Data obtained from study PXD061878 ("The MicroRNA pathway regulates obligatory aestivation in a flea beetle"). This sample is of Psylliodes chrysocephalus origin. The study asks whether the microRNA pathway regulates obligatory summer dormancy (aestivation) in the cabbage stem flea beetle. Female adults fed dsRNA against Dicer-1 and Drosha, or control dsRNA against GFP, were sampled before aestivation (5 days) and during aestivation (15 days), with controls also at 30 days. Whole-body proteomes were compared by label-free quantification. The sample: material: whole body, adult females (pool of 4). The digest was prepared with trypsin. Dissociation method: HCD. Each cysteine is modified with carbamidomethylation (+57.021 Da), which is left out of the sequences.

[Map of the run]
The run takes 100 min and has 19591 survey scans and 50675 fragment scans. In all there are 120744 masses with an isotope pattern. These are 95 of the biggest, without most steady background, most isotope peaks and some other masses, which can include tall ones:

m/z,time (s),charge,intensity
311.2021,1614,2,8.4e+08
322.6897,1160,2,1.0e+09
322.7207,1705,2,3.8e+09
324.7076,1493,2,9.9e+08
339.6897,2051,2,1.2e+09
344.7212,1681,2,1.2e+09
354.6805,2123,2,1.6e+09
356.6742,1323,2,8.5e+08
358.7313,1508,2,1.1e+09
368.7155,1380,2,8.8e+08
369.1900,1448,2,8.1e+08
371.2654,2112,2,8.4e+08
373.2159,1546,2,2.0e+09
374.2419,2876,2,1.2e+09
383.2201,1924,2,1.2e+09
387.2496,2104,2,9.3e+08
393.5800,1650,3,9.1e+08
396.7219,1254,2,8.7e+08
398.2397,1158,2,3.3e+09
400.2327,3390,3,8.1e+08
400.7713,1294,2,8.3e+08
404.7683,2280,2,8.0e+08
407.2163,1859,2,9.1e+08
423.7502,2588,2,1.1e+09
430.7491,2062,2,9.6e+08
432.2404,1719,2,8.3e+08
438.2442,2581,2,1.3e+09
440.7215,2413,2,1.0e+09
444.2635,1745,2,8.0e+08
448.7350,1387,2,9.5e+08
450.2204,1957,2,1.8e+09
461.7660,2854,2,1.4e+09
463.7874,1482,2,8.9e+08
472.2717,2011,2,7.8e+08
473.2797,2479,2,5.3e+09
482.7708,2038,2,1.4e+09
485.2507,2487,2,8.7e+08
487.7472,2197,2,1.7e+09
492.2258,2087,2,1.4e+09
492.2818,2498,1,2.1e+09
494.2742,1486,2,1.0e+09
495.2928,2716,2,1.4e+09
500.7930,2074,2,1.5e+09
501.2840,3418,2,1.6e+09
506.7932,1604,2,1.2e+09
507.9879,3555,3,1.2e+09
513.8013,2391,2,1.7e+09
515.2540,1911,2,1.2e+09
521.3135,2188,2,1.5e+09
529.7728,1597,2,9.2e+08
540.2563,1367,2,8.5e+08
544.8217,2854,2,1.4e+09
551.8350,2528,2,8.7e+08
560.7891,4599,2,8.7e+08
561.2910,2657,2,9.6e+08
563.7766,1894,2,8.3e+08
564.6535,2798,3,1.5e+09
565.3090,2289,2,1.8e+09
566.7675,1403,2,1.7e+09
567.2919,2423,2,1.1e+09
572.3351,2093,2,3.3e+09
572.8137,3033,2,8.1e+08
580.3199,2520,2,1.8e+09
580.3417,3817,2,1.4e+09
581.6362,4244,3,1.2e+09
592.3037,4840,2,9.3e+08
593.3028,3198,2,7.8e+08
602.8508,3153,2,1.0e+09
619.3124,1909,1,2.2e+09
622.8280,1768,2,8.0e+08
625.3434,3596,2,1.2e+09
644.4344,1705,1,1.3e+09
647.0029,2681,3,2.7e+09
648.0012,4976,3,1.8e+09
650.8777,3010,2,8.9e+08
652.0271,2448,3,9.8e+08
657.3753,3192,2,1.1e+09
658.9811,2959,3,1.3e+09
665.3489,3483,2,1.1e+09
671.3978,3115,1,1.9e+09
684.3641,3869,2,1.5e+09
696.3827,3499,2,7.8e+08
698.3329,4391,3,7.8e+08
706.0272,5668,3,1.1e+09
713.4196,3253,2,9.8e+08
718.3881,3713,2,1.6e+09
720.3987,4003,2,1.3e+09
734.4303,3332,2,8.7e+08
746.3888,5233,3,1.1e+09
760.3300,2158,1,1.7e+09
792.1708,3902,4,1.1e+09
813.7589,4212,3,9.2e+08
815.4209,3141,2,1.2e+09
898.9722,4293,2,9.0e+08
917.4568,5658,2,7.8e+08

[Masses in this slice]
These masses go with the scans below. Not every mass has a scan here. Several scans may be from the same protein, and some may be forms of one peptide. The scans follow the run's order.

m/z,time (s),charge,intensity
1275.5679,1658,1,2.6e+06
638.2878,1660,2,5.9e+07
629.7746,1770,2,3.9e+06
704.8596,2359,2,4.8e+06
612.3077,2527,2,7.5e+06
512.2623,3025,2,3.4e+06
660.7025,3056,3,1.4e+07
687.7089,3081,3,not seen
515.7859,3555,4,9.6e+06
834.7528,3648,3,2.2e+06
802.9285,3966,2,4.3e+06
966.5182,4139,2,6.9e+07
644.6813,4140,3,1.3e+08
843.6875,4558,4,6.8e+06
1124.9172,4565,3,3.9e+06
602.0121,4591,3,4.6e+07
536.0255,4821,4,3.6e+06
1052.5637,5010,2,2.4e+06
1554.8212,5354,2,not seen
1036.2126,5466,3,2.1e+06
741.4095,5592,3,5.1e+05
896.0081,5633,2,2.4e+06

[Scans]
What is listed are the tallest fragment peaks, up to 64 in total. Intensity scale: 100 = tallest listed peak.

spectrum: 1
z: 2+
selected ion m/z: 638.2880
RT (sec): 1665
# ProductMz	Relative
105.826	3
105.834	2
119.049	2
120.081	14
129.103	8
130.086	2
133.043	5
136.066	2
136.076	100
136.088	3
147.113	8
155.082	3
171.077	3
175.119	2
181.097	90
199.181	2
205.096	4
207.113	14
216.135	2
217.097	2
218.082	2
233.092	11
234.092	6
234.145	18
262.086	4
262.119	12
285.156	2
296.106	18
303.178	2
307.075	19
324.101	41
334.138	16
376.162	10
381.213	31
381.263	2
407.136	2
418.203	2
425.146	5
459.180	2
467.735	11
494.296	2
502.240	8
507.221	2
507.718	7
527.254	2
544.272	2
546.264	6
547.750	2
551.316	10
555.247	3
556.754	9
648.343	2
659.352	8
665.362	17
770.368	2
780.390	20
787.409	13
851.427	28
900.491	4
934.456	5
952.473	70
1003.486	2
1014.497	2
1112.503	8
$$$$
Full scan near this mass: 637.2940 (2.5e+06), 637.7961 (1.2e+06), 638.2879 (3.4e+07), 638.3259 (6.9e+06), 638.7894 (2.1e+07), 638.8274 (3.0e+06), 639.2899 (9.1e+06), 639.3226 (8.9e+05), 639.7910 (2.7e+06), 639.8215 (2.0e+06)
Labelled peaks:
m/z 147.113: y1 +K
m/z 234.145: y2 +S
m/z 381.213: y3 +F
m/z 494.296: y4 +I
m/z 551.316: y5 +G
m/z 665.362: y6 +N
m/z 780.390: y7 +D
m/z 851.427: y8 +A
m/z 952.473: y9 +T
m/z 1112.503: y10 +C
m/z 556.754: y10 2+
m/z 324.101: b2 +YC
m/z 425.146: b3 +T
m/z 129.103: y1-H2O
m/z 130.086: y1-NH3
m/z 216.135: y2-H2O
m/z 934.456: y9-H2O
m/z 467.735: y9-H2O 2+
m/z 547.750: y10-H2O 2+
m/z 407.136: b3-H2O
m/z 296.106: a2
m/z 234.092: int(CT-CO)
m/z 262.086: int(CT)
m/z 285.156: int(NGI)
m/z 120.081: imm F
m/z 133.043: imm C(cam)
m/z 136.076: imm Y
Candidates, best first:
1) YCTADNGIFSK (prob. 0.99)
From: Cytochrome b-c1 complex subunit 2, mitochondrial (PSYICH_LOCUS1411, A0A9P0G6Y1)

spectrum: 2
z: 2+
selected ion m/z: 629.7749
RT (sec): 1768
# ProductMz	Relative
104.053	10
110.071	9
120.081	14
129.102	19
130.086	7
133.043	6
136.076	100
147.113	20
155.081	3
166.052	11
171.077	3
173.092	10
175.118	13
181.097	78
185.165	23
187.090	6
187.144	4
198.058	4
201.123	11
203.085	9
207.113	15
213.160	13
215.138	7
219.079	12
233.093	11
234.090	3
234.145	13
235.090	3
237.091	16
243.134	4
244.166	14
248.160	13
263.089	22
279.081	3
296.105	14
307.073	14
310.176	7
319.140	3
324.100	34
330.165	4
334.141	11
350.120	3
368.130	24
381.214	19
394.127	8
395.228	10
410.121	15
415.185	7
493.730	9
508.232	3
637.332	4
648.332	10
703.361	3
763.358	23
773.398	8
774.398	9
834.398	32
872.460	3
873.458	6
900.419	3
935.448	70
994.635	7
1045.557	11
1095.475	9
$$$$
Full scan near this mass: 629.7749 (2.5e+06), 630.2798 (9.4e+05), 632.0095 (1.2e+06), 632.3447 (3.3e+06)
Against scan 1, the neutral mass is about 17.03 Da lighter. Recurring here: scan 1's b2, y1, y2 and y3. Moved by the same mass: that scan's y6 to 648.332, y7 to 763.358, y8 to 834.398, y9 to 935.448, y10 to 1095.475.
Labelled peaks:
m/z 147.113: y1 +K
m/z 234.145: y2 +S
m/z 381.214: y3 +F
m/z 648.332: y6 +N(-nh3)GI
m/z 763.358: y7 +D
m/z 834.398: y8 +A
m/z 935.448: y9 +T
m/z 1095.475: y10 +C
m/z 324.100: b2 +YC
m/z 129.102: y1-H2O
m/z 130.086: y1-NH3
m/z 296.105: a2
m/z 155.081: int(TA-H2O)
m/z 173.092: int(TA)
m/z 120.081: imm F
m/z 133.043: imm C(cam)
m/z 136.076: imm Y
Candidates, best first:
1) YCTADN(-nh3)GIFSK (prob. 0.70)
From: Cytochrome b-c1 complex subunit 2, mitochondrial (PSYICH_LOCUS1411, A0A9P0G6Y1), if the peptide is right

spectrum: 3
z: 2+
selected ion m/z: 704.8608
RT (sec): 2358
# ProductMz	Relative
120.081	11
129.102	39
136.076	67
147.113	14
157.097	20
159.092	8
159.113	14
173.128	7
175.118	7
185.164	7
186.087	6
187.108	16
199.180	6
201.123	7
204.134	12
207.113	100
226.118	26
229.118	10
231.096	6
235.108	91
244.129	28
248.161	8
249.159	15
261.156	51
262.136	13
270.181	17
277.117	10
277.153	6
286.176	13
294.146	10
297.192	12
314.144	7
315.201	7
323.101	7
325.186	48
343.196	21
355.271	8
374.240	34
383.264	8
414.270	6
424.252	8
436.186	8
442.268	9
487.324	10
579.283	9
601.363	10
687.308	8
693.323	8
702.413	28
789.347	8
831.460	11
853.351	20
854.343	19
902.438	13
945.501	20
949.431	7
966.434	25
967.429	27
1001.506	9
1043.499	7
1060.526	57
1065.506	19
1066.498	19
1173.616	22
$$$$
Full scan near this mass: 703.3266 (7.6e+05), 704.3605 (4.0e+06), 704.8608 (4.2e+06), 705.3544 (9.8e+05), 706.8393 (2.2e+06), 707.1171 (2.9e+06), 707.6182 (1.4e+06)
Labelled peaks:
m/z 147.113: y1 +K
m/z 204.134: y2 +G
m/z 261.156: y3 +G
m/z 374.240: y4 +L
m/z 487.324: y5 +I
m/z 601.363: y6 +N
m/z 702.413: y7 +T
m/z 831.460: y8 +E
m/z 945.501: y9 +N
m/z 1060.526: y10 +D
m/z 1173.616: y11 +I
m/z 235.108: b2 +AY
m/z 129.102: y1-H2O
m/z 187.108: y2-NH3
m/z 244.129: y3-NH3
m/z 343.196: y7-NH3 2+
m/z 1043.499: y10-NH3
m/z 789.347: b7-H2O
m/z 207.113: a2
m/z 201.123: int(ID-CO)
m/z 229.118: int(ID)
m/z 231.096: int(ET)
m/z 249.159: int(YI-CO)
m/z 277.153: int(YI)
m/z 442.268: int(TNIL)
m/z 136.076: imm Y
Candidates, best first:
1) AYIDNETNILGGK with an M+1 precursor (prob. 0.99)
From: Uncharacterized protein (PSYICH_LOCUS12585, A0A9P0D552)

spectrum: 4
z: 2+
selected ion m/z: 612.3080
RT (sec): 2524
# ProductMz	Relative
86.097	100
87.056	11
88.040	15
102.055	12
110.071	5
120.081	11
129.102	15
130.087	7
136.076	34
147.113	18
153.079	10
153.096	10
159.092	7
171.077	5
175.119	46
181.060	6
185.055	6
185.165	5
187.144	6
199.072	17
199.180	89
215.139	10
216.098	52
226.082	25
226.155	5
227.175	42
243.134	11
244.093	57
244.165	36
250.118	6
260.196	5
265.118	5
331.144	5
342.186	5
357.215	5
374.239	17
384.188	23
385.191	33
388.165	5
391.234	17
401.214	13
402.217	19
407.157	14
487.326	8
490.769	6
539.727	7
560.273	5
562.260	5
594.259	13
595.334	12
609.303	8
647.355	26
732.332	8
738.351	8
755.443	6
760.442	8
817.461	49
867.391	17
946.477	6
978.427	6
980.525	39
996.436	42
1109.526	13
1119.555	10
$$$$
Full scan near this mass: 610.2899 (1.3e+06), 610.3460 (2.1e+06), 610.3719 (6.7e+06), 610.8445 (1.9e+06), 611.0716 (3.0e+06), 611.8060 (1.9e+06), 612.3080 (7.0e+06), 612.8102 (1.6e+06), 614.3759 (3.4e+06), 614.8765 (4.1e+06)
Labelled peaks:
m/z 147.113: y1 +K
m/z 260.196: y2 +I
m/z 374.239: y3 +N
m/z 487.326: y4 +I
m/z 647.355: y5 +C
m/z 760.442: y6 +L
m/z 817.461: y7 +G
m/z 980.525: y8 +Y
m/z 490.769: y8 2+
m/z 244.093: b2 +NE
m/z 407.157: b3 +Y
m/z 129.102: y1-H2O
m/z 130.087: y1-NH3
m/z 357.215: y3-NH3
m/z 226.082: b2-H2O
m/z 87.056: a1
m/z 216.098: a2
m/z 331.144: int(GLC)
m/z 388.165: int(CIN)
m/z 86.097: imm L/I
m/z 102.055: imm E
m/z 136.076: imm Y
Candidates, best first:
1) NEYGLCINIK (prob. 0.99)
From: CLIP domain-containing serine protease (PSYICH_LOCUS4468, A0A9P0CH84)

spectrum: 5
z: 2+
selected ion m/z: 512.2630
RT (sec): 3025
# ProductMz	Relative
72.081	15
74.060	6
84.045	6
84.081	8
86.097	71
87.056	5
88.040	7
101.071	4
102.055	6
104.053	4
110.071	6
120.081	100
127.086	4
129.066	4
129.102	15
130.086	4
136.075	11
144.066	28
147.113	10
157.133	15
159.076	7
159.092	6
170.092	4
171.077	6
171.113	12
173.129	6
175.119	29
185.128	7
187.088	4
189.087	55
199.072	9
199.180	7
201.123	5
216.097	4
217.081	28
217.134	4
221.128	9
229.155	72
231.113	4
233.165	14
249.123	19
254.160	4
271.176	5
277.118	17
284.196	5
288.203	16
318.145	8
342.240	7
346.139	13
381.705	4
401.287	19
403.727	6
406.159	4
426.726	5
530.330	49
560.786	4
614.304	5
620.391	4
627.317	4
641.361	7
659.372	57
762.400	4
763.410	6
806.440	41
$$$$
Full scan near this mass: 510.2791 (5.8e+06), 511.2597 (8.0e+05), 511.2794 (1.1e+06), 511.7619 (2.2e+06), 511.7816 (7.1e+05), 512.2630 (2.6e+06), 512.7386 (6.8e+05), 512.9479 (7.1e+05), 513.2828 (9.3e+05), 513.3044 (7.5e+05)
Labelled peaks:
m/z 175.119: y1 +R
m/z 288.203: y2 +L
m/z 401.287: y3 +I
m/z 530.330: y4 +E
m/z 659.372: y5 +E
m/z 806.440: y6 +F
m/z 403.727: y6 2+
m/z 217.081: b2 +DT
m/z 271.176: y2-NH3
m/z 641.361: y5-H2O
m/z 199.072: b2-H2O
m/z 346.139: b3-H2O
m/z 88.040: a1
m/z 189.087: a2
m/z 221.128: int(TF-CO)
m/z 231.113: int(TF-H2O)
m/z 249.123: int(TF)
m/z 277.118: int(FE)
m/z 406.159: int(FEE)
m/z 74.060: imm T
m/z 84.045: imm E-H2O
m/z 86.097: imm L/I
m/z 102.055: imm E
m/z 120.081: imm F
Candidates, best first:
1) DTFEEILR with an M+1 precursor (prob. 0.99)
From: Uncharacterized protein (PSYICH_LOCUS12585, A0A9P0D552)

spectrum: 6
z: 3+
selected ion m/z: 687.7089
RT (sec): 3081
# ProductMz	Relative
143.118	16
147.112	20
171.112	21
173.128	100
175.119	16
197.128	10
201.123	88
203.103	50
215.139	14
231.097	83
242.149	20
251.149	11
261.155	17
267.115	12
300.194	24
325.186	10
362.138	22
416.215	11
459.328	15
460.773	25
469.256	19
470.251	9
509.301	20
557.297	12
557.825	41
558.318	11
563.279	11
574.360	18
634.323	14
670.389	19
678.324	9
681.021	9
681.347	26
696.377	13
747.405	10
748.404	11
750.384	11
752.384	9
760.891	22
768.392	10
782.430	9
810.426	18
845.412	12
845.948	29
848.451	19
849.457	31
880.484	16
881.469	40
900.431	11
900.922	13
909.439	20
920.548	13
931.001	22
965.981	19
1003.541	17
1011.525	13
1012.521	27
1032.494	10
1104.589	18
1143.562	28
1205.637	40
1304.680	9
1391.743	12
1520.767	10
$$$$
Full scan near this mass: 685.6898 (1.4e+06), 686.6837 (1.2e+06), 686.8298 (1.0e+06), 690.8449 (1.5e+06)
Labelled peaks:
m/z 147.112: y1 +K
m/z 459.328: y4 +ALK
m/z 574.360: y5 +N(deam)
m/z 1003.541: y9
m/z 1104.589: y10 +T
m/z 1205.637: y11 +T
m/z 1304.680: y12 +V
m/z 1391.743: y13 +S
m/z 696.377: y13 2+
m/z 1520.767: y14 +E
m/z 760.891: y14 2+
m/z 810.426: y15 2+ +V
m/z 845.948: y16 2+ +A
m/z 881.469: y17 2+ +A
m/z 931.001: y18 2+ +V
m/z 201.123: b2 +SL
m/z 300.194: b3 +V
m/z 670.389: b7
m/z 752.384: y14-NH3 2+
m/z 173.128: a2
m/z 143.118: int(VA-CO)
m/z 171.112: int(VA)
m/z 203.103: int(TT)
m/z 242.149: int(VAA)
Candidates, best first:
1) SLVAAVESVTTSDVQN(deam)ALKK (prob. 0.95)
From: Cytochrome b-c1 complex subunit 2, mitochondrial (PSYICH_LOCUS1411, A0A9P0G6Y1)

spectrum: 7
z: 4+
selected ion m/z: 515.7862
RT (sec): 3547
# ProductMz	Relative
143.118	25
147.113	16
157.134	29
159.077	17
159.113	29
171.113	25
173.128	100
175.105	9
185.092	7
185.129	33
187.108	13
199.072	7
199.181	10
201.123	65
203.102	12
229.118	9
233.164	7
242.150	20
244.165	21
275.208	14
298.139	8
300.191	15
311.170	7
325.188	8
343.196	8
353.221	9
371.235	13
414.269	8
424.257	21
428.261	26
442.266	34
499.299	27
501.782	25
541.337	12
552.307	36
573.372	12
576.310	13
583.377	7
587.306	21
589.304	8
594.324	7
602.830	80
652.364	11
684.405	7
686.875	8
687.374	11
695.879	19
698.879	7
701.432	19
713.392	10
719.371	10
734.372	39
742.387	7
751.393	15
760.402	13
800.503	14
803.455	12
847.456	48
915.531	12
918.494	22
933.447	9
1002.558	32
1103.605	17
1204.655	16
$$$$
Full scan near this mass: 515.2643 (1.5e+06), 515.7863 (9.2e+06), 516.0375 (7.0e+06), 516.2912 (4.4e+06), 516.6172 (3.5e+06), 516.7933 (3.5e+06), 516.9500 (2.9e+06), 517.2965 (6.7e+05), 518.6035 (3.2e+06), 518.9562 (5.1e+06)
Relative to scan 6, this peptide measures about 0.99 Da lighter. Recurring here: that scan's b2, b3 and y1. Shifted by that mass, divided by the ion's charge: scan 6's y5 to 573.372, y9 to 1002.558, y10 to 1103.605, y11 to 1204.655, y13 2+ to 695.879.
Labelled peaks:
m/z 147.113: y1 +K
m/z 275.208: y2 +K
m/z 573.372: y5 +NAL
m/z 701.432: y6 +Q
m/z 800.503: y7 +V
m/z 915.531: y8 +D
m/z 1002.558: y9 +S
m/z 501.782: y9 2+
m/z 1103.605: y10 +T
m/z 552.307: y10 2+
m/z 1204.655: y11 +T
m/z 602.830: y11 2+
m/z 652.364: y12 2+ +V
m/z 695.879: y13 2+ +S
m/z 760.402: y14 2+ +E
m/z 201.123: b2 +SL
m/z 300.191: b3 +V
m/z 442.266: b5 +AA
m/z 541.337: b6 +V
m/z 684.405: y6-NH3
m/z 686.875: y13-H2O 2+
m/z 687.374: y13-NH3 2+
m/z 751.393: y14-H2O 2+
m/z 353.221: b4-H2O
m/z 424.257: b5-H2O
m/z 173.128: a2
m/z 414.269: a5
m/z 143.118: int(VA-CO)
m/z 157.134: int(AL-CO)
m/z 159.113: int(SV-CO)
m/z 171.113: int(VA)
m/z 185.092: int(TT-H2O)
m/z 185.129: int(AL)
m/z 187.108: int(SV)
m/z 203.102: int(TT)
m/z 229.118: int(VE)
m/z 242.150: int(VAA)
Candidates, best first:
1) SLVAAVESVTTSDVQNALKK (prob. 0.99)
From: Cytochrome b-c1 complex subunit 2, mitochondrial (PSYICH_LOCUS1411, A0A9P0G6Y1)

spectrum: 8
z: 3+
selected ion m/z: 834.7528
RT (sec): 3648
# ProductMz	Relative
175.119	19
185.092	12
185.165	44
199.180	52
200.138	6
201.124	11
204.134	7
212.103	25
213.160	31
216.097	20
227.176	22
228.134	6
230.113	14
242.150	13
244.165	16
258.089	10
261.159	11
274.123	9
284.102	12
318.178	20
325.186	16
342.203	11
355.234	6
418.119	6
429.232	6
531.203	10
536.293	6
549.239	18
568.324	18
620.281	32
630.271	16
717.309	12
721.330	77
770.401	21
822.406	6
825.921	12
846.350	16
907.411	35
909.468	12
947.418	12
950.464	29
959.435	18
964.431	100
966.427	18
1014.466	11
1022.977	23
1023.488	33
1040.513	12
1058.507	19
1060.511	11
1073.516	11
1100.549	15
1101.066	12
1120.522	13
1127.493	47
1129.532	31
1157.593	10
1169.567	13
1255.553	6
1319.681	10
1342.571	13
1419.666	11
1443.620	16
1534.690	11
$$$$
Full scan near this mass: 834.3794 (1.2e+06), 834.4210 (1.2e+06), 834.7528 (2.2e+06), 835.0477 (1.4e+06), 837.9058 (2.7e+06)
Labelled peaks:
m/z 261.159: y2 +NK
m/z 318.178: y3 +G
m/z 568.324: y5 +HI
m/z 1040.513: y9
m/z 1169.567: y10 +E
m/z 1419.666: y12 +SY
m/z 1534.690: y13 +D
m/z 1022.977: y17 2+
m/z 1073.516: y18 2+ +T
m/z 227.176: b2 +II
m/z 355.234: b3 +Q
m/z 1120.522: b19 2+
m/z 1023.488: y9-NH3
m/z 1014.466: y17-NH3 2+
m/z 199.180: a2
m/z 325.186: int(PNL)
Candidates, best first:
1) IIQTPNLWDSYEMNNIHIGNK with an M+2 precursor (prob. 0.99)
From: small monomeric GTPase (PSYICH_LOCUS874, A0A9P0G5K8)

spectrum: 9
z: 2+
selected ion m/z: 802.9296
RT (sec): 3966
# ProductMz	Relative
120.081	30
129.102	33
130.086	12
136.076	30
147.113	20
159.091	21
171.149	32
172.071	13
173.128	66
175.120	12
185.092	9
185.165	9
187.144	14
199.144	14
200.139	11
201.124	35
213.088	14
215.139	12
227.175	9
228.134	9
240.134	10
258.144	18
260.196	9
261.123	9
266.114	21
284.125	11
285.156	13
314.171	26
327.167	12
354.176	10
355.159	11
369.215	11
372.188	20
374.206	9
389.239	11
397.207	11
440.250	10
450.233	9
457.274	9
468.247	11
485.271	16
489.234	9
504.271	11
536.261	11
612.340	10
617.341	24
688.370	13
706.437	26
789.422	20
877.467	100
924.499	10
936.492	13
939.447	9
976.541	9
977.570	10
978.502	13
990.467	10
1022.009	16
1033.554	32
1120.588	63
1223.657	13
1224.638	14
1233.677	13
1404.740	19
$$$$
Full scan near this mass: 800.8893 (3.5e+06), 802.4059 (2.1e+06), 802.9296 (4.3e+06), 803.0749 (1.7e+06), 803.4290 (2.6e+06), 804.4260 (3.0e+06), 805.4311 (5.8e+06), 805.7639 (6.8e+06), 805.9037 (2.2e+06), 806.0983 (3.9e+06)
Labelled peaks:
m/z 147.113: y1 +K
m/z 260.196: y2 +L
m/z 389.239: y3 +E
m/z 504.271: y4 +D
m/z 617.341: y5 +L
m/z 877.467: y7 +PY
m/z 976.541: y8 +V
m/z 1033.554: y9 +G
m/z 1120.588: y10 +S
m/z 1233.677: y11 +L
m/z 1404.740: y13 +GN
m/z 201.124: b2 +SI
m/z 258.144: b3 +G
m/z 372.188: b4 +N
m/z 485.271: b5 +L
m/z 129.102: y1-H2O
m/z 130.086: y1-NH3
m/z 240.134: b3-H2O
m/z 354.176: b4-H2O
m/z 355.159: b4-NH3
m/z 468.247: b5-NH3
m/z 173.128: a2
m/z 457.274: a5
m/z 172.071: int(GN)
m/z 200.139: int(NL-CO)
m/z 228.134: int(NL)
m/z 261.123: int(PY)
m/z 285.156: int(IGN)
m/z 374.206: int(PYL)
m/z 489.234: int(PYLD)
m/z 136.076: imm Y
Candidates, best first:
1) SIGNLSGVPYLDELK (prob. 0.99)
From: Cytochrome b-c1 complex subunit 2, mitochondrial (PSYICH_LOCUS1411, A0A9P0G6Y1)

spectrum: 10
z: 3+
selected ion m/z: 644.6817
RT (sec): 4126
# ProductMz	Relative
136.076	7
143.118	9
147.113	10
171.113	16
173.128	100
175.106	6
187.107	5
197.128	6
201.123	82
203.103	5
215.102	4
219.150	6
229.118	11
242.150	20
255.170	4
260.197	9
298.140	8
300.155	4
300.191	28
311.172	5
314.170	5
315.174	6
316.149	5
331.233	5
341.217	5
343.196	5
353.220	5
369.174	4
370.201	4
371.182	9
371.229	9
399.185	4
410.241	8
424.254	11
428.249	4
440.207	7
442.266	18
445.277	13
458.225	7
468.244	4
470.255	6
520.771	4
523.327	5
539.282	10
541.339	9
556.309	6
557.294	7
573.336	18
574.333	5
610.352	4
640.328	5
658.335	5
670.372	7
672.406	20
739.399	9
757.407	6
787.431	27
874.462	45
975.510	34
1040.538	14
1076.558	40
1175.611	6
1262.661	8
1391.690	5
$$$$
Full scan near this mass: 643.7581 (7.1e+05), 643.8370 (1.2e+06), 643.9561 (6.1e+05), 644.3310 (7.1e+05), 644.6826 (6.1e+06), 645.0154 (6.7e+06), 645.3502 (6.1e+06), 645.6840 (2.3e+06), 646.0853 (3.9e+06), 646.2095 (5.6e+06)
Relative to scan 7, this peptide measures about 128.09 Da lighter. The peaks in common include that scan's b2, b3, b5, b6 and y1. Moved by the same mass: that scan's y5 to 445.277 (y4 here), y6 to 573.336 (y5 here), y7 to 672.406 (y6 here), y8 to 787.431 (y7 here), y9 to 874.462 (y8 here).
Labelled peaks:
m/z 147.113: y1 +K
m/z 260.197: y2 +L
m/z 331.233: y3 +A
m/z 445.277: y4 +N
m/z 573.336: y5 +Q
m/z 672.406: y6 +V
m/z 787.431: y7 +D
m/z 874.462: y8 +S
m/z 975.510: y9 +T
m/z 1076.558: y10 +T
m/z 1262.661: y12 +SV
m/z 1391.690: y13 +E
m/z 201.123: b2 +SL
m/z 300.191: b3 +V
m/z 371.229: b4 +A
m/z 442.266: b5 +A
m/z 541.339: b6 +V
m/z 670.372: b7 +E
m/z 757.407: b8 +S
m/z 428.249: y4-NH3
m/z 556.309: y5-NH3
m/z 353.220: b4-H2O
m/z 424.254: b5-H2O
m/z 523.327: b6-H2O
m/z 739.399: b8-H2O
m/z 173.128: a2
m/z 143.118: int(VA-CO)
m/z 171.113: int(VA)
m/z 175.106: int(TT-CO)
m/z 187.107: int(SV)
m/z 203.103: int(TT)
m/z 215.102: int(DV)
m/z 229.118: int(VE)
m/z 242.150: int(VAA)
m/z 298.140: int(VES-H2O)
m/z 300.155: int(AVE)
m/z 316.149: int(VES)
m/z 341.217: int(VAAV)
Candidates, best first:
1) SLVAAVESVTTSDVQNALK (prob. 0.99)
From: Cytochrome b-c1 complex subunit 2, mitochondrial (PSYICH_LOCUS1411, A0A9P0G6Y1)

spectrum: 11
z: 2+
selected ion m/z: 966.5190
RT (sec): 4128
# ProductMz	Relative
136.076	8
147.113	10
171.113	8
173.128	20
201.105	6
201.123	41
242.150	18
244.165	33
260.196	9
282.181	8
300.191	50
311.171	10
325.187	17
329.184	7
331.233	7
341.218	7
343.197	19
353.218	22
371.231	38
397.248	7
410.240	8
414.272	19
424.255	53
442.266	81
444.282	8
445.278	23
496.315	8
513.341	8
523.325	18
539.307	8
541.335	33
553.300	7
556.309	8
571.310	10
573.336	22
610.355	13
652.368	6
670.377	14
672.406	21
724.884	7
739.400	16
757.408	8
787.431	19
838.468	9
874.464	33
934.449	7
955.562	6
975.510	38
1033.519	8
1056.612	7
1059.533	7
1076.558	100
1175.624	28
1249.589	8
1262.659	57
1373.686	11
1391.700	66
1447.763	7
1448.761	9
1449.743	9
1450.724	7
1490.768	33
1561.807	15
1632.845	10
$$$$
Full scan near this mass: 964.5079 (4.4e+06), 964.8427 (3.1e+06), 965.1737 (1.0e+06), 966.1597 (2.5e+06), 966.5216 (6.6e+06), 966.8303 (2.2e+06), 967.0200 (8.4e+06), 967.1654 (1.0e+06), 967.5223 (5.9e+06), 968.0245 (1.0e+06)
The same neutral mass as scan 10, in a different charge state and at about the same time. The peaks in common include that scan's y5, y6, y7, y8, y9, y10, y12 and y13.
Labelled peaks:
m/z 147.113: y1 +K
m/z 260.196: y2 +L
m/z 331.233: y3 +A
m/z 445.278: y4 +N
m/z 573.336: y5 +Q
m/z 672.406: y6 +V
m/z 787.431: y7 +D
m/z 874.464: y8 +S
m/z 975.510: y9 +T
m/z 1076.558: y10 +T
m/z 1175.624: y11 +V
m/z 1262.659: y12 +S
m/z 1391.700: y13 +E
m/z 1490.768: y14 +V
m/z 1561.807: y15 +A
m/z 1632.845: y16 +A
m/z 201.123: b2 +SL
m/z 300.191: b3 +V
m/z 371.231: b4 +A
m/z 442.266: b5 +A
m/z 541.335: b6 +V
m/z 670.377: b7 +E
m/z 757.408: b8 +S
m/z 556.309: y5-NH3
m/z 1059.533: y10-NH3
m/z 1373.686: y13-H2O
m/z 282.181: b3-H2O
m/z 353.218: b4-H2O
m/z 424.255: b5-H2O
m/z 523.325: b6-H2O
m/z 652.368: b7-H2O
m/z 739.400: b8-H2O
m/z 838.468: b9-H2O
m/z 173.128: a2
m/z 414.272: a5
m/z 513.341: a6
m/z 171.113: int(VA)
m/z 242.150: int(VAA)
m/z 341.218: int(VAAV)
Candidates, best first:
1) SLVAAVESVTTSDVQNALK (prob. 0.99)
From: Cytochrome b-c1 complex subunit 2, mitochondrial (PSYICH_LOCUS1411, A0A9P0G6Y1)

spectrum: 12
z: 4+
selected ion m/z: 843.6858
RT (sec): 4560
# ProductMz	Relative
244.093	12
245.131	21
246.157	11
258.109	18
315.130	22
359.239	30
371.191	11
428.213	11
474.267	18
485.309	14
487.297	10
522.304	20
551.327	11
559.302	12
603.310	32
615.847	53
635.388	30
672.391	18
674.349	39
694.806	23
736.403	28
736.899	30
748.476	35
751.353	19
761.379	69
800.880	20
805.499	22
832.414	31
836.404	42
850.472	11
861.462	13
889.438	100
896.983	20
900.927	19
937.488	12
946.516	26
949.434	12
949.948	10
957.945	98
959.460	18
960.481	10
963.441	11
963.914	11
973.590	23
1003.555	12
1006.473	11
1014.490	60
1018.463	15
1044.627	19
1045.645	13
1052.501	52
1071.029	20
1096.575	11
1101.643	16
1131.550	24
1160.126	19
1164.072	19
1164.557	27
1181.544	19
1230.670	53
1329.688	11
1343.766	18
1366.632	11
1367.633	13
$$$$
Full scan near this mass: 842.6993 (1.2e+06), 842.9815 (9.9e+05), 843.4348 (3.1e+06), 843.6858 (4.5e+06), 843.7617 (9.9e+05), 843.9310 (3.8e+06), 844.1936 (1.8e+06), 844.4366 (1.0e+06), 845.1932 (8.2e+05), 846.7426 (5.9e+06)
Labelled peaks: none made
Candidates, best first: no reliable match

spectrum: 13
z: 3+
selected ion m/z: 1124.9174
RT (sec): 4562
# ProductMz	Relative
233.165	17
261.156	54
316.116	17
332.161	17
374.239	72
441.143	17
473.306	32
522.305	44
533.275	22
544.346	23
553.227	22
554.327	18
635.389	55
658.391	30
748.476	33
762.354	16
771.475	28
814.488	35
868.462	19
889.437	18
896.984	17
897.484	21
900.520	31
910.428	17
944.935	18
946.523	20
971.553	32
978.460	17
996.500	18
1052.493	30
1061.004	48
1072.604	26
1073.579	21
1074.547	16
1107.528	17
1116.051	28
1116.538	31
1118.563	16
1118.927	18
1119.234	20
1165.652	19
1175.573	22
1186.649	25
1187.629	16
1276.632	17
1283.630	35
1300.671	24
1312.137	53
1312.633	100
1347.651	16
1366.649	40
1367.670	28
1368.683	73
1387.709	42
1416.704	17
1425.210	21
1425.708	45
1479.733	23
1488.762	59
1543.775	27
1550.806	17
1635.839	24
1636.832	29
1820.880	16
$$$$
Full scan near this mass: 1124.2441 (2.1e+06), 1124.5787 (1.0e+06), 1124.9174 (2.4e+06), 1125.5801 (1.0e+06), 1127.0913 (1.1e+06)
Labelled peaks:
m/z 374.239: y3 +LNK
m/z 473.306: y4 +V
m/z 544.346: y5 +A
m/z 658.391: y6 +N
m/z 771.475: y7 +L
m/z 900.520: y8 +E
m/z 971.553: y9 +A
m/z 1072.604: y10 +T
m/z 1186.649: y11 +N
m/z 1300.671: y12 +N
m/z 1387.709: y13 +S
m/z 1488.762: y14 +T
m/z 1635.839: y15 +F
m/z 1820.880: y17 +NA
m/z 261.156: b2 +FI
m/z 814.488: b7
m/z 1550.806: b13
m/z 868.462: b15 2+ +NA
m/z 233.165: a2
m/z 1118.563: prec-NH3 3+
m/z 553.227: int(PYYE)
m/z 1636.832: y15 iso1
Candidates, best first:
1) FIKPLSQPYYELANAFTSNNTAELNAVLNK with an M+2 precursor (prob. 0.99)
From: COP9 signalosome complex subunit 3 (PSYICH_LOCUS15043, A0A9P0GLD7)

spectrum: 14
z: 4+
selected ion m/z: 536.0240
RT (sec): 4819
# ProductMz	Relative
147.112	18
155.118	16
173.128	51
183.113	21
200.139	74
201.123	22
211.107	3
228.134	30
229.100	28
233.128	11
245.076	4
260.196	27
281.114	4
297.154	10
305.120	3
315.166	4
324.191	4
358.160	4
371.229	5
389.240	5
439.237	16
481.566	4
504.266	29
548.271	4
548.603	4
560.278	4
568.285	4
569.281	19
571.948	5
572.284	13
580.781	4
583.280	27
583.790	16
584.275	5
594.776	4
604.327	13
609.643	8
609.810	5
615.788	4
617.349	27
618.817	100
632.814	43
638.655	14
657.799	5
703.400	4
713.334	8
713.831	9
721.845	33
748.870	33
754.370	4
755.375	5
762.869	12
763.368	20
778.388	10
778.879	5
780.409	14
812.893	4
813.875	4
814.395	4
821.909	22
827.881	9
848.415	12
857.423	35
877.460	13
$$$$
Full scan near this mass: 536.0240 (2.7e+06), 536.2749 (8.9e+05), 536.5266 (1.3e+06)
Labelled peaks: none made
Candidates, best first: none found

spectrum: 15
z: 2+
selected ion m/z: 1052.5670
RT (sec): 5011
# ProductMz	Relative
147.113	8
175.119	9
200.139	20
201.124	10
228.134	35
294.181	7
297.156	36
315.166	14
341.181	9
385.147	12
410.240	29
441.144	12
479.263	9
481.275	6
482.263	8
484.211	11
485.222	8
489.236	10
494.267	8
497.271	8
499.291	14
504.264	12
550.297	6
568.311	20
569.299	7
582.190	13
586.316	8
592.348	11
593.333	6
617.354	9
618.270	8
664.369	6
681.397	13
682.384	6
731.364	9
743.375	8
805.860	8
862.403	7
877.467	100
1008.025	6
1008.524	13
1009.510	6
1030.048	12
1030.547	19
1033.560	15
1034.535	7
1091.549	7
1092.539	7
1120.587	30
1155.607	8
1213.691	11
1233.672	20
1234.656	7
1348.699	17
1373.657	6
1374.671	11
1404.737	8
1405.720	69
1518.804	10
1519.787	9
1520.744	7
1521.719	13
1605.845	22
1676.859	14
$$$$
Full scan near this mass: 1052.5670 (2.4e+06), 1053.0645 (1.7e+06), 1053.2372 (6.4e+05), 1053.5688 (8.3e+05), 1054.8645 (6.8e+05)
Compared with scan 9, this peptide measures about 499.27 Da heavier. Shared peaks include that scan's y1, y4, y5, y7, y9, y10 and y11.
Labelled peaks:
m/z 147.113: y1 +K
m/z 504.264: y4 +DEL
m/z 617.354: y5 +L
m/z 877.467: y7 +PY
m/z 1033.560: y9 +GV
m/z 1120.587: y10 +S
m/z 1233.672: y11 +L
m/z 1348.699: y12 +N(deam)
m/z 1405.720: y13 +G
m/z 1518.804: y14 +I
m/z 1605.845: y15 +S
m/z 1676.859: y16 +A
m/z 228.134: b2 +NL
m/z 315.166: b3 +S
m/z 499.291: b5 +LA
m/z 586.316: b6 +S
m/z 297.156: b3-H2O
m/z 410.240: b4-H2O
m/z 481.275: b5-H2O
m/z 482.263: b5-NH3
m/z 568.311: b6-H2O
m/z 681.397: b7-H2O
m/z 682.384: b7-NH3
m/z 200.139: a2
m/z 201.124: int(LS)
m/z 341.181: int(SGVP)
m/z 489.236: int(PYLD)
m/z 731.364: int(PYLDEL)
Candidates, best first:
1) NLSLASIGN(deam)LSGVPYLDELK (prob. 0.98)
From: Cytochrome b-c1 complex subunit 2, mitochondrial (PSYICH_LOCUS1411, A0A9P0G6Y1)

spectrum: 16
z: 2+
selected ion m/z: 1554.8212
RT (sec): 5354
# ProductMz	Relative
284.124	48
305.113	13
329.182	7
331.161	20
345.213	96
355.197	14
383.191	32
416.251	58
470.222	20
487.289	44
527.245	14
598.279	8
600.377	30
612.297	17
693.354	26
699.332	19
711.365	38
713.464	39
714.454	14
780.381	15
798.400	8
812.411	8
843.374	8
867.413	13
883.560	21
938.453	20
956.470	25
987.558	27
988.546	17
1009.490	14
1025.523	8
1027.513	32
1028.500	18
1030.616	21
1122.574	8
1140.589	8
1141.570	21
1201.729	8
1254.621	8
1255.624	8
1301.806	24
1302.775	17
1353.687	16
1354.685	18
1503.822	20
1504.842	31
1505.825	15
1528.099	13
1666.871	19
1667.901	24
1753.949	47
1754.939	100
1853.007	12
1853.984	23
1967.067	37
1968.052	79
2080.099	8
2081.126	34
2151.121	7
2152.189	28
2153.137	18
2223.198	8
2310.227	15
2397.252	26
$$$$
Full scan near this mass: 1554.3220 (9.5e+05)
Labelled peaks:
m/z 345.213: y3 +PTK
m/z 416.251: y4 +A
m/z 487.289: y5 +A
m/z 600.377: y6 +L
m/z 713.464: y7 +L
m/z 883.560: y9 +GI
m/z 1030.616: y10 +F
m/z 1301.806: y13 +TGL
m/z 1503.822: y15 +SD
m/z 1753.949: y17 +SY
m/z 1853.007: y18 +V
m/z 1968.052: y19 +N(deam)
m/z 2081.126: y20 +I
m/z 2152.189: y21 +A
m/z 2223.198: y22 +A
m/z 2310.227: y23 +S
m/z 2397.252: y24 +S
m/z 329.182: b4
m/z 612.297: b7 +PAD
m/z 711.365: b8 +V
m/z 798.400: b9 +S
m/z 956.470: b11 +SA
m/z 1027.513: b12 +A
m/z 1140.589: b13 +I
m/z 1255.624: b14 +N(deam)
m/z 1354.685: b15 +V
m/z 693.354: b8-H2O
m/z 780.381: b9-H2O
m/z 867.413: b10-H2O
m/z 938.453: b11-H2O
m/z 1009.490: b12-H2O
m/z 1122.574: b13-H2O
m/z 284.124: int(PAD)
m/z 355.197: int(IGSP)
m/z 383.191: int(PADV)
m/z 470.222: int(PADVS)
m/z 1754.939: y17 iso1
Candidates, best first:
1) AIGSPADVSSAAIN(deam)VSYSDTGLFGILLAAPTK with an M+1 precursor (prob. 0.90)
From: Cytochrome b-c1 complex subunit 2, mitochondrial (PSYICH_LOCUS1411, A0A9P0G6Y1)

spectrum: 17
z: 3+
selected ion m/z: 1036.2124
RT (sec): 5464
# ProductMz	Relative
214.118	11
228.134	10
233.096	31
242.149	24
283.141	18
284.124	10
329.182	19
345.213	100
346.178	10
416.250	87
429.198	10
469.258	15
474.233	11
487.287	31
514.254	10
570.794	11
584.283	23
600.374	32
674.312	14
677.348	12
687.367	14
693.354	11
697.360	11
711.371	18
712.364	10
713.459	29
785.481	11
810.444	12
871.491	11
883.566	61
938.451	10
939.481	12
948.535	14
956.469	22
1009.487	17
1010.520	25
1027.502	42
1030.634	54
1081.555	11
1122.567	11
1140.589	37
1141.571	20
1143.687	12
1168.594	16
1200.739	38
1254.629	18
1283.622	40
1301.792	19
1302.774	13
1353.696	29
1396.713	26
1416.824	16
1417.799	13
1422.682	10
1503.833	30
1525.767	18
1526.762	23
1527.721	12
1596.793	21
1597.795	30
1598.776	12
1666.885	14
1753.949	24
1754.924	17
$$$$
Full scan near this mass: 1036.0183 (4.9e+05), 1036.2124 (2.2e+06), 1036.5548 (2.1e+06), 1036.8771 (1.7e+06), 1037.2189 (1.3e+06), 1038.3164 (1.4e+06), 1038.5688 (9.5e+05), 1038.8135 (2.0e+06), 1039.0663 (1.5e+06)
Labelled peaks:
m/z 345.213: y3 +PTK
m/z 416.250: y4 +A
m/z 487.287: y5 +A
m/z 600.374: y6 +L
m/z 713.459: y7 +L
m/z 883.566: y9 +GI
m/z 1030.634: y10 +F
m/z 1200.739: y12 +GL
m/z 1301.792: y13 +T
m/z 1416.824: y14 +D
m/z 1503.833: y15 +S
m/z 1666.885: y16 +Y
m/z 1753.949: y17 +S
m/z 242.149: b3 +AIG
m/z 329.182: b4 +S
m/z 711.371: b8
m/z 956.469: b11 +SSA
m/z 1027.502: b12 +A
m/z 1140.589: b13 +I
m/z 1254.629: b14 +N
m/z 1353.696: b15 +V
m/z 693.354: b8-H2O
m/z 938.451: b11-H2O
m/z 1009.487: b12-H2O
m/z 1122.567: b13-H2O
m/z 214.118: int(NV)
m/z 228.134: int(IN)
m/z 284.124: int(PAD)
Candidates, best first:
1) AIGSPADVSSAAINVSYSDTGLFGILLAAPTK (prob. 0.99)
From: Cytochrome b-c1 complex subunit 2, mitochondrial (PSYICH_LOCUS1411, A0A9P0G6Y1)

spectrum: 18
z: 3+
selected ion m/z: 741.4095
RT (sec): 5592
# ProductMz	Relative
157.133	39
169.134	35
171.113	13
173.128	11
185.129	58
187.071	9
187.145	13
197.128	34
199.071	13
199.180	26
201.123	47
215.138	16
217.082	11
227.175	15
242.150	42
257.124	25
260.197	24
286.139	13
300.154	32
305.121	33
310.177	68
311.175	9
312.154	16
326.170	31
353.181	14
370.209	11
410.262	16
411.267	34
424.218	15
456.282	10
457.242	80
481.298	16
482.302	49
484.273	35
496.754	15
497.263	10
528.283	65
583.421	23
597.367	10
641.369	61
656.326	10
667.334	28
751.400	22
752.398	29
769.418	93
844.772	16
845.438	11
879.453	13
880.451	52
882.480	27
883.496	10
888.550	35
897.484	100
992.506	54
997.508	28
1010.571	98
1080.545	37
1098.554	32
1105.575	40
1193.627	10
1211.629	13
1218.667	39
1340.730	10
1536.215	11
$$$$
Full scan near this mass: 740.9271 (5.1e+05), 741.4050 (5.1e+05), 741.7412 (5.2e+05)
Labelled peaks:
m/z 310.177: y2 +YK
m/z 457.242: y3 +F
m/z 528.283: y4 +A
m/z 641.369: y5 +L
m/z 897.484: y7 +QQ
m/z 1010.571: y8 +L
m/z 185.129: b2 +LA
m/z 484.273: b5 +LGE
m/z 597.367: b6 +I
m/z 769.418: b8 +DG
m/z 882.480: b9 +I
m/z 997.508: b10 +D
m/z 1098.554: b11 +T
m/z 1211.629: b12 +L
m/z 752.398: y6-NH3
m/z 880.451: y7-NH3
m/z 751.400: b8-H2O
m/z 1080.545: b11-H2O
m/z 1193.627: b12-H2O
m/z 157.133: a2
m/z 456.282: a5
m/z 171.113: int(LG)
m/z 187.071: int(GE)
m/z 187.145: int(TL-CO)
m/z 197.128: int(TL-H2O)
m/z 199.071: int(DT-H2O)
m/z 199.180: int(LL-CO)
m/z 215.138: int(TL)
m/z 217.082: int(DT)
m/z 227.175: int(LL)
m/z 242.150: int(LQ)
m/z 257.124: int(QQ)
m/z 286.139: int(IDG)
m/z 300.154: int(LGE)
m/z 370.209: int(LQQ)
Candidates, best first:
1) LALGEIDGIDTLLQQLAFYK with an M+1 precursor (prob. 0.99)
From: Beta-catenin-like protein 1 (PSYICH_LOCUS6040, A0A9P0G7Q0)

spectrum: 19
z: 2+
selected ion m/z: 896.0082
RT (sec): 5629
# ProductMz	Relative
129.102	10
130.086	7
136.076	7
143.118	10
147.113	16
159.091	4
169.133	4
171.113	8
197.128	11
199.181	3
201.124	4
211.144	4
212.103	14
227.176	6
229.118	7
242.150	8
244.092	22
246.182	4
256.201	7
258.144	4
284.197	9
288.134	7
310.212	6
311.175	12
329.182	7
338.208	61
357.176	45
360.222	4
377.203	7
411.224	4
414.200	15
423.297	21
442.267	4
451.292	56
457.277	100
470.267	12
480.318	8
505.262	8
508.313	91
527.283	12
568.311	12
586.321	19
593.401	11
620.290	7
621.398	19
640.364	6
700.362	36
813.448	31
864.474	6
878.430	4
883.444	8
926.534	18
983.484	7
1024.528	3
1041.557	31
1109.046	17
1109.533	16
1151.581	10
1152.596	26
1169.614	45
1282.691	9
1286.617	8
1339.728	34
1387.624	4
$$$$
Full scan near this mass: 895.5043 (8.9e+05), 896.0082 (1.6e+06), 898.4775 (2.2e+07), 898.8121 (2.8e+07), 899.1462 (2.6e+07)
Labelled peaks: none made
Candidates, best first: unassigned

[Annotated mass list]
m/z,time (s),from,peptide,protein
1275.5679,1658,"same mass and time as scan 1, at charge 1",YCTADNGIFSK,"Cytochrome b-c1 complex subunit 2, mitochondrial (A0A9P0G6Y1)"
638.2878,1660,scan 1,YCTADNGIFSK,"Cytochrome b-c1 complex subunit 2, mitochondrial (A0A9P0G6Y1)"
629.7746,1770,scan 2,YCTADN(-nh3)GIFSK (uncertain),"Cytochrome b-c1 complex subunit 2, mitochondrial (A0A9P0G6Y1), if the peptide is right"
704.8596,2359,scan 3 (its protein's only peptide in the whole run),AYIDNETNILGGK with an M+1 precursor,Uncharacterized protein (A0A9P0D552) (rests on one peptide)
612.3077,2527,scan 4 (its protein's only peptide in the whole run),NEYGLCINIK,CLIP domain-containing serine protease (A0A9P0CH84) (rests on one peptide)
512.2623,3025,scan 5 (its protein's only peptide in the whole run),DTFEEILR with an M+1 precursor,Uncharacterized protein (A0A9P0D552) (rests on one peptide)
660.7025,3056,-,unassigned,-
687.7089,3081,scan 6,SLVAAVESVTTSDVQN(deam)ALKK,"Cytochrome b-c1 complex subunit 2, mitochondrial (A0A9P0G6Y1)"
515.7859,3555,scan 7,SLVAAVESVTTSDVQNALKK,"Cytochrome b-c1 complex subunit 2, mitochondrial (A0A9P0G6Y1)"
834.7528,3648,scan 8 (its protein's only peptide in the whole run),IIQTPNLWDSYEMNNIHIGNK with an M+2 precursor,small monomeric GTPase (A0A9P0G5K8) (rests on one peptide)
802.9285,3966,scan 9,SIGNLSGVPYLDELK,"Cytochrome b-c1 complex subunit 2, mitochondrial (A0A9P0G6Y1)"
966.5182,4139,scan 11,SLVAAVESVTTSDVQNALK,"Cytochrome b-c1 complex subunit 2, mitochondrial (A0A9P0G6Y1)"
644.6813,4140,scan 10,SLVAAVESVTTSDVQNALK,"Cytochrome b-c1 complex subunit 2, mitochondrial (A0A9P0G6Y1)"
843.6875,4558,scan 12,unassigned,-
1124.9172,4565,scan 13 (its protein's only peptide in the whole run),FIKPLSQPYYELANAFTSNNTAELNAVLNK with an M+2 precursor,COP9 signalosome complex subunit 3 (A0A9P0GLD7) (rests on one peptide)
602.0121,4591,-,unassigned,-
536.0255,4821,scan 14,unassigned,-
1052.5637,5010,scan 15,NLSLASIGN(deam)LSGVPYLDELK,"Cytochrome b-c1 complex subunit 2, mitochondrial (A0A9P0G6Y1)"
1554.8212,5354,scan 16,AIGSPADVSSAAIN(deam)VSYSDTGLFGILLAAPTK with an M+1 precursor,"Cytochrome b-c1 complex subunit 2, mitochondrial (A0A9P0G6Y1)"
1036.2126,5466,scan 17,AIGSPADVSSAAINVSYSDTGLFGILLAAPTK,"Cytochrome b-c1 complex subunit 2, mitochondrial (A0A9P0G6Y1)"
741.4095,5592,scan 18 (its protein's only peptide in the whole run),LALGEIDGIDTLLQQLAFYK with an M+1 precursor,Beta-catenin-like protein 1 (A0A9P0G7Q0) (rests on one peptide)
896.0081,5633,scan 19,unassigned,-

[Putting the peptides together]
- Scans 1, 6, 7, 9, 10, 11, 15, 16 and 17: 6 peptides of Cytochrome b-c1 complex subunit 2, mitochondrial (PSYICH_LOCUS1411, A0A9P0G6Y1). These scans cover residues 295-337, 400-419 and 423-442 of its 442 residues. Scan 2 may belong here too.
- Scans 3 and 5: 2 peptides of Uncharacterized protein (PSYICH_LOCUS12585, A0A9P0D552). These scans cover residues 36-48 and 175-182 of its 276 residues.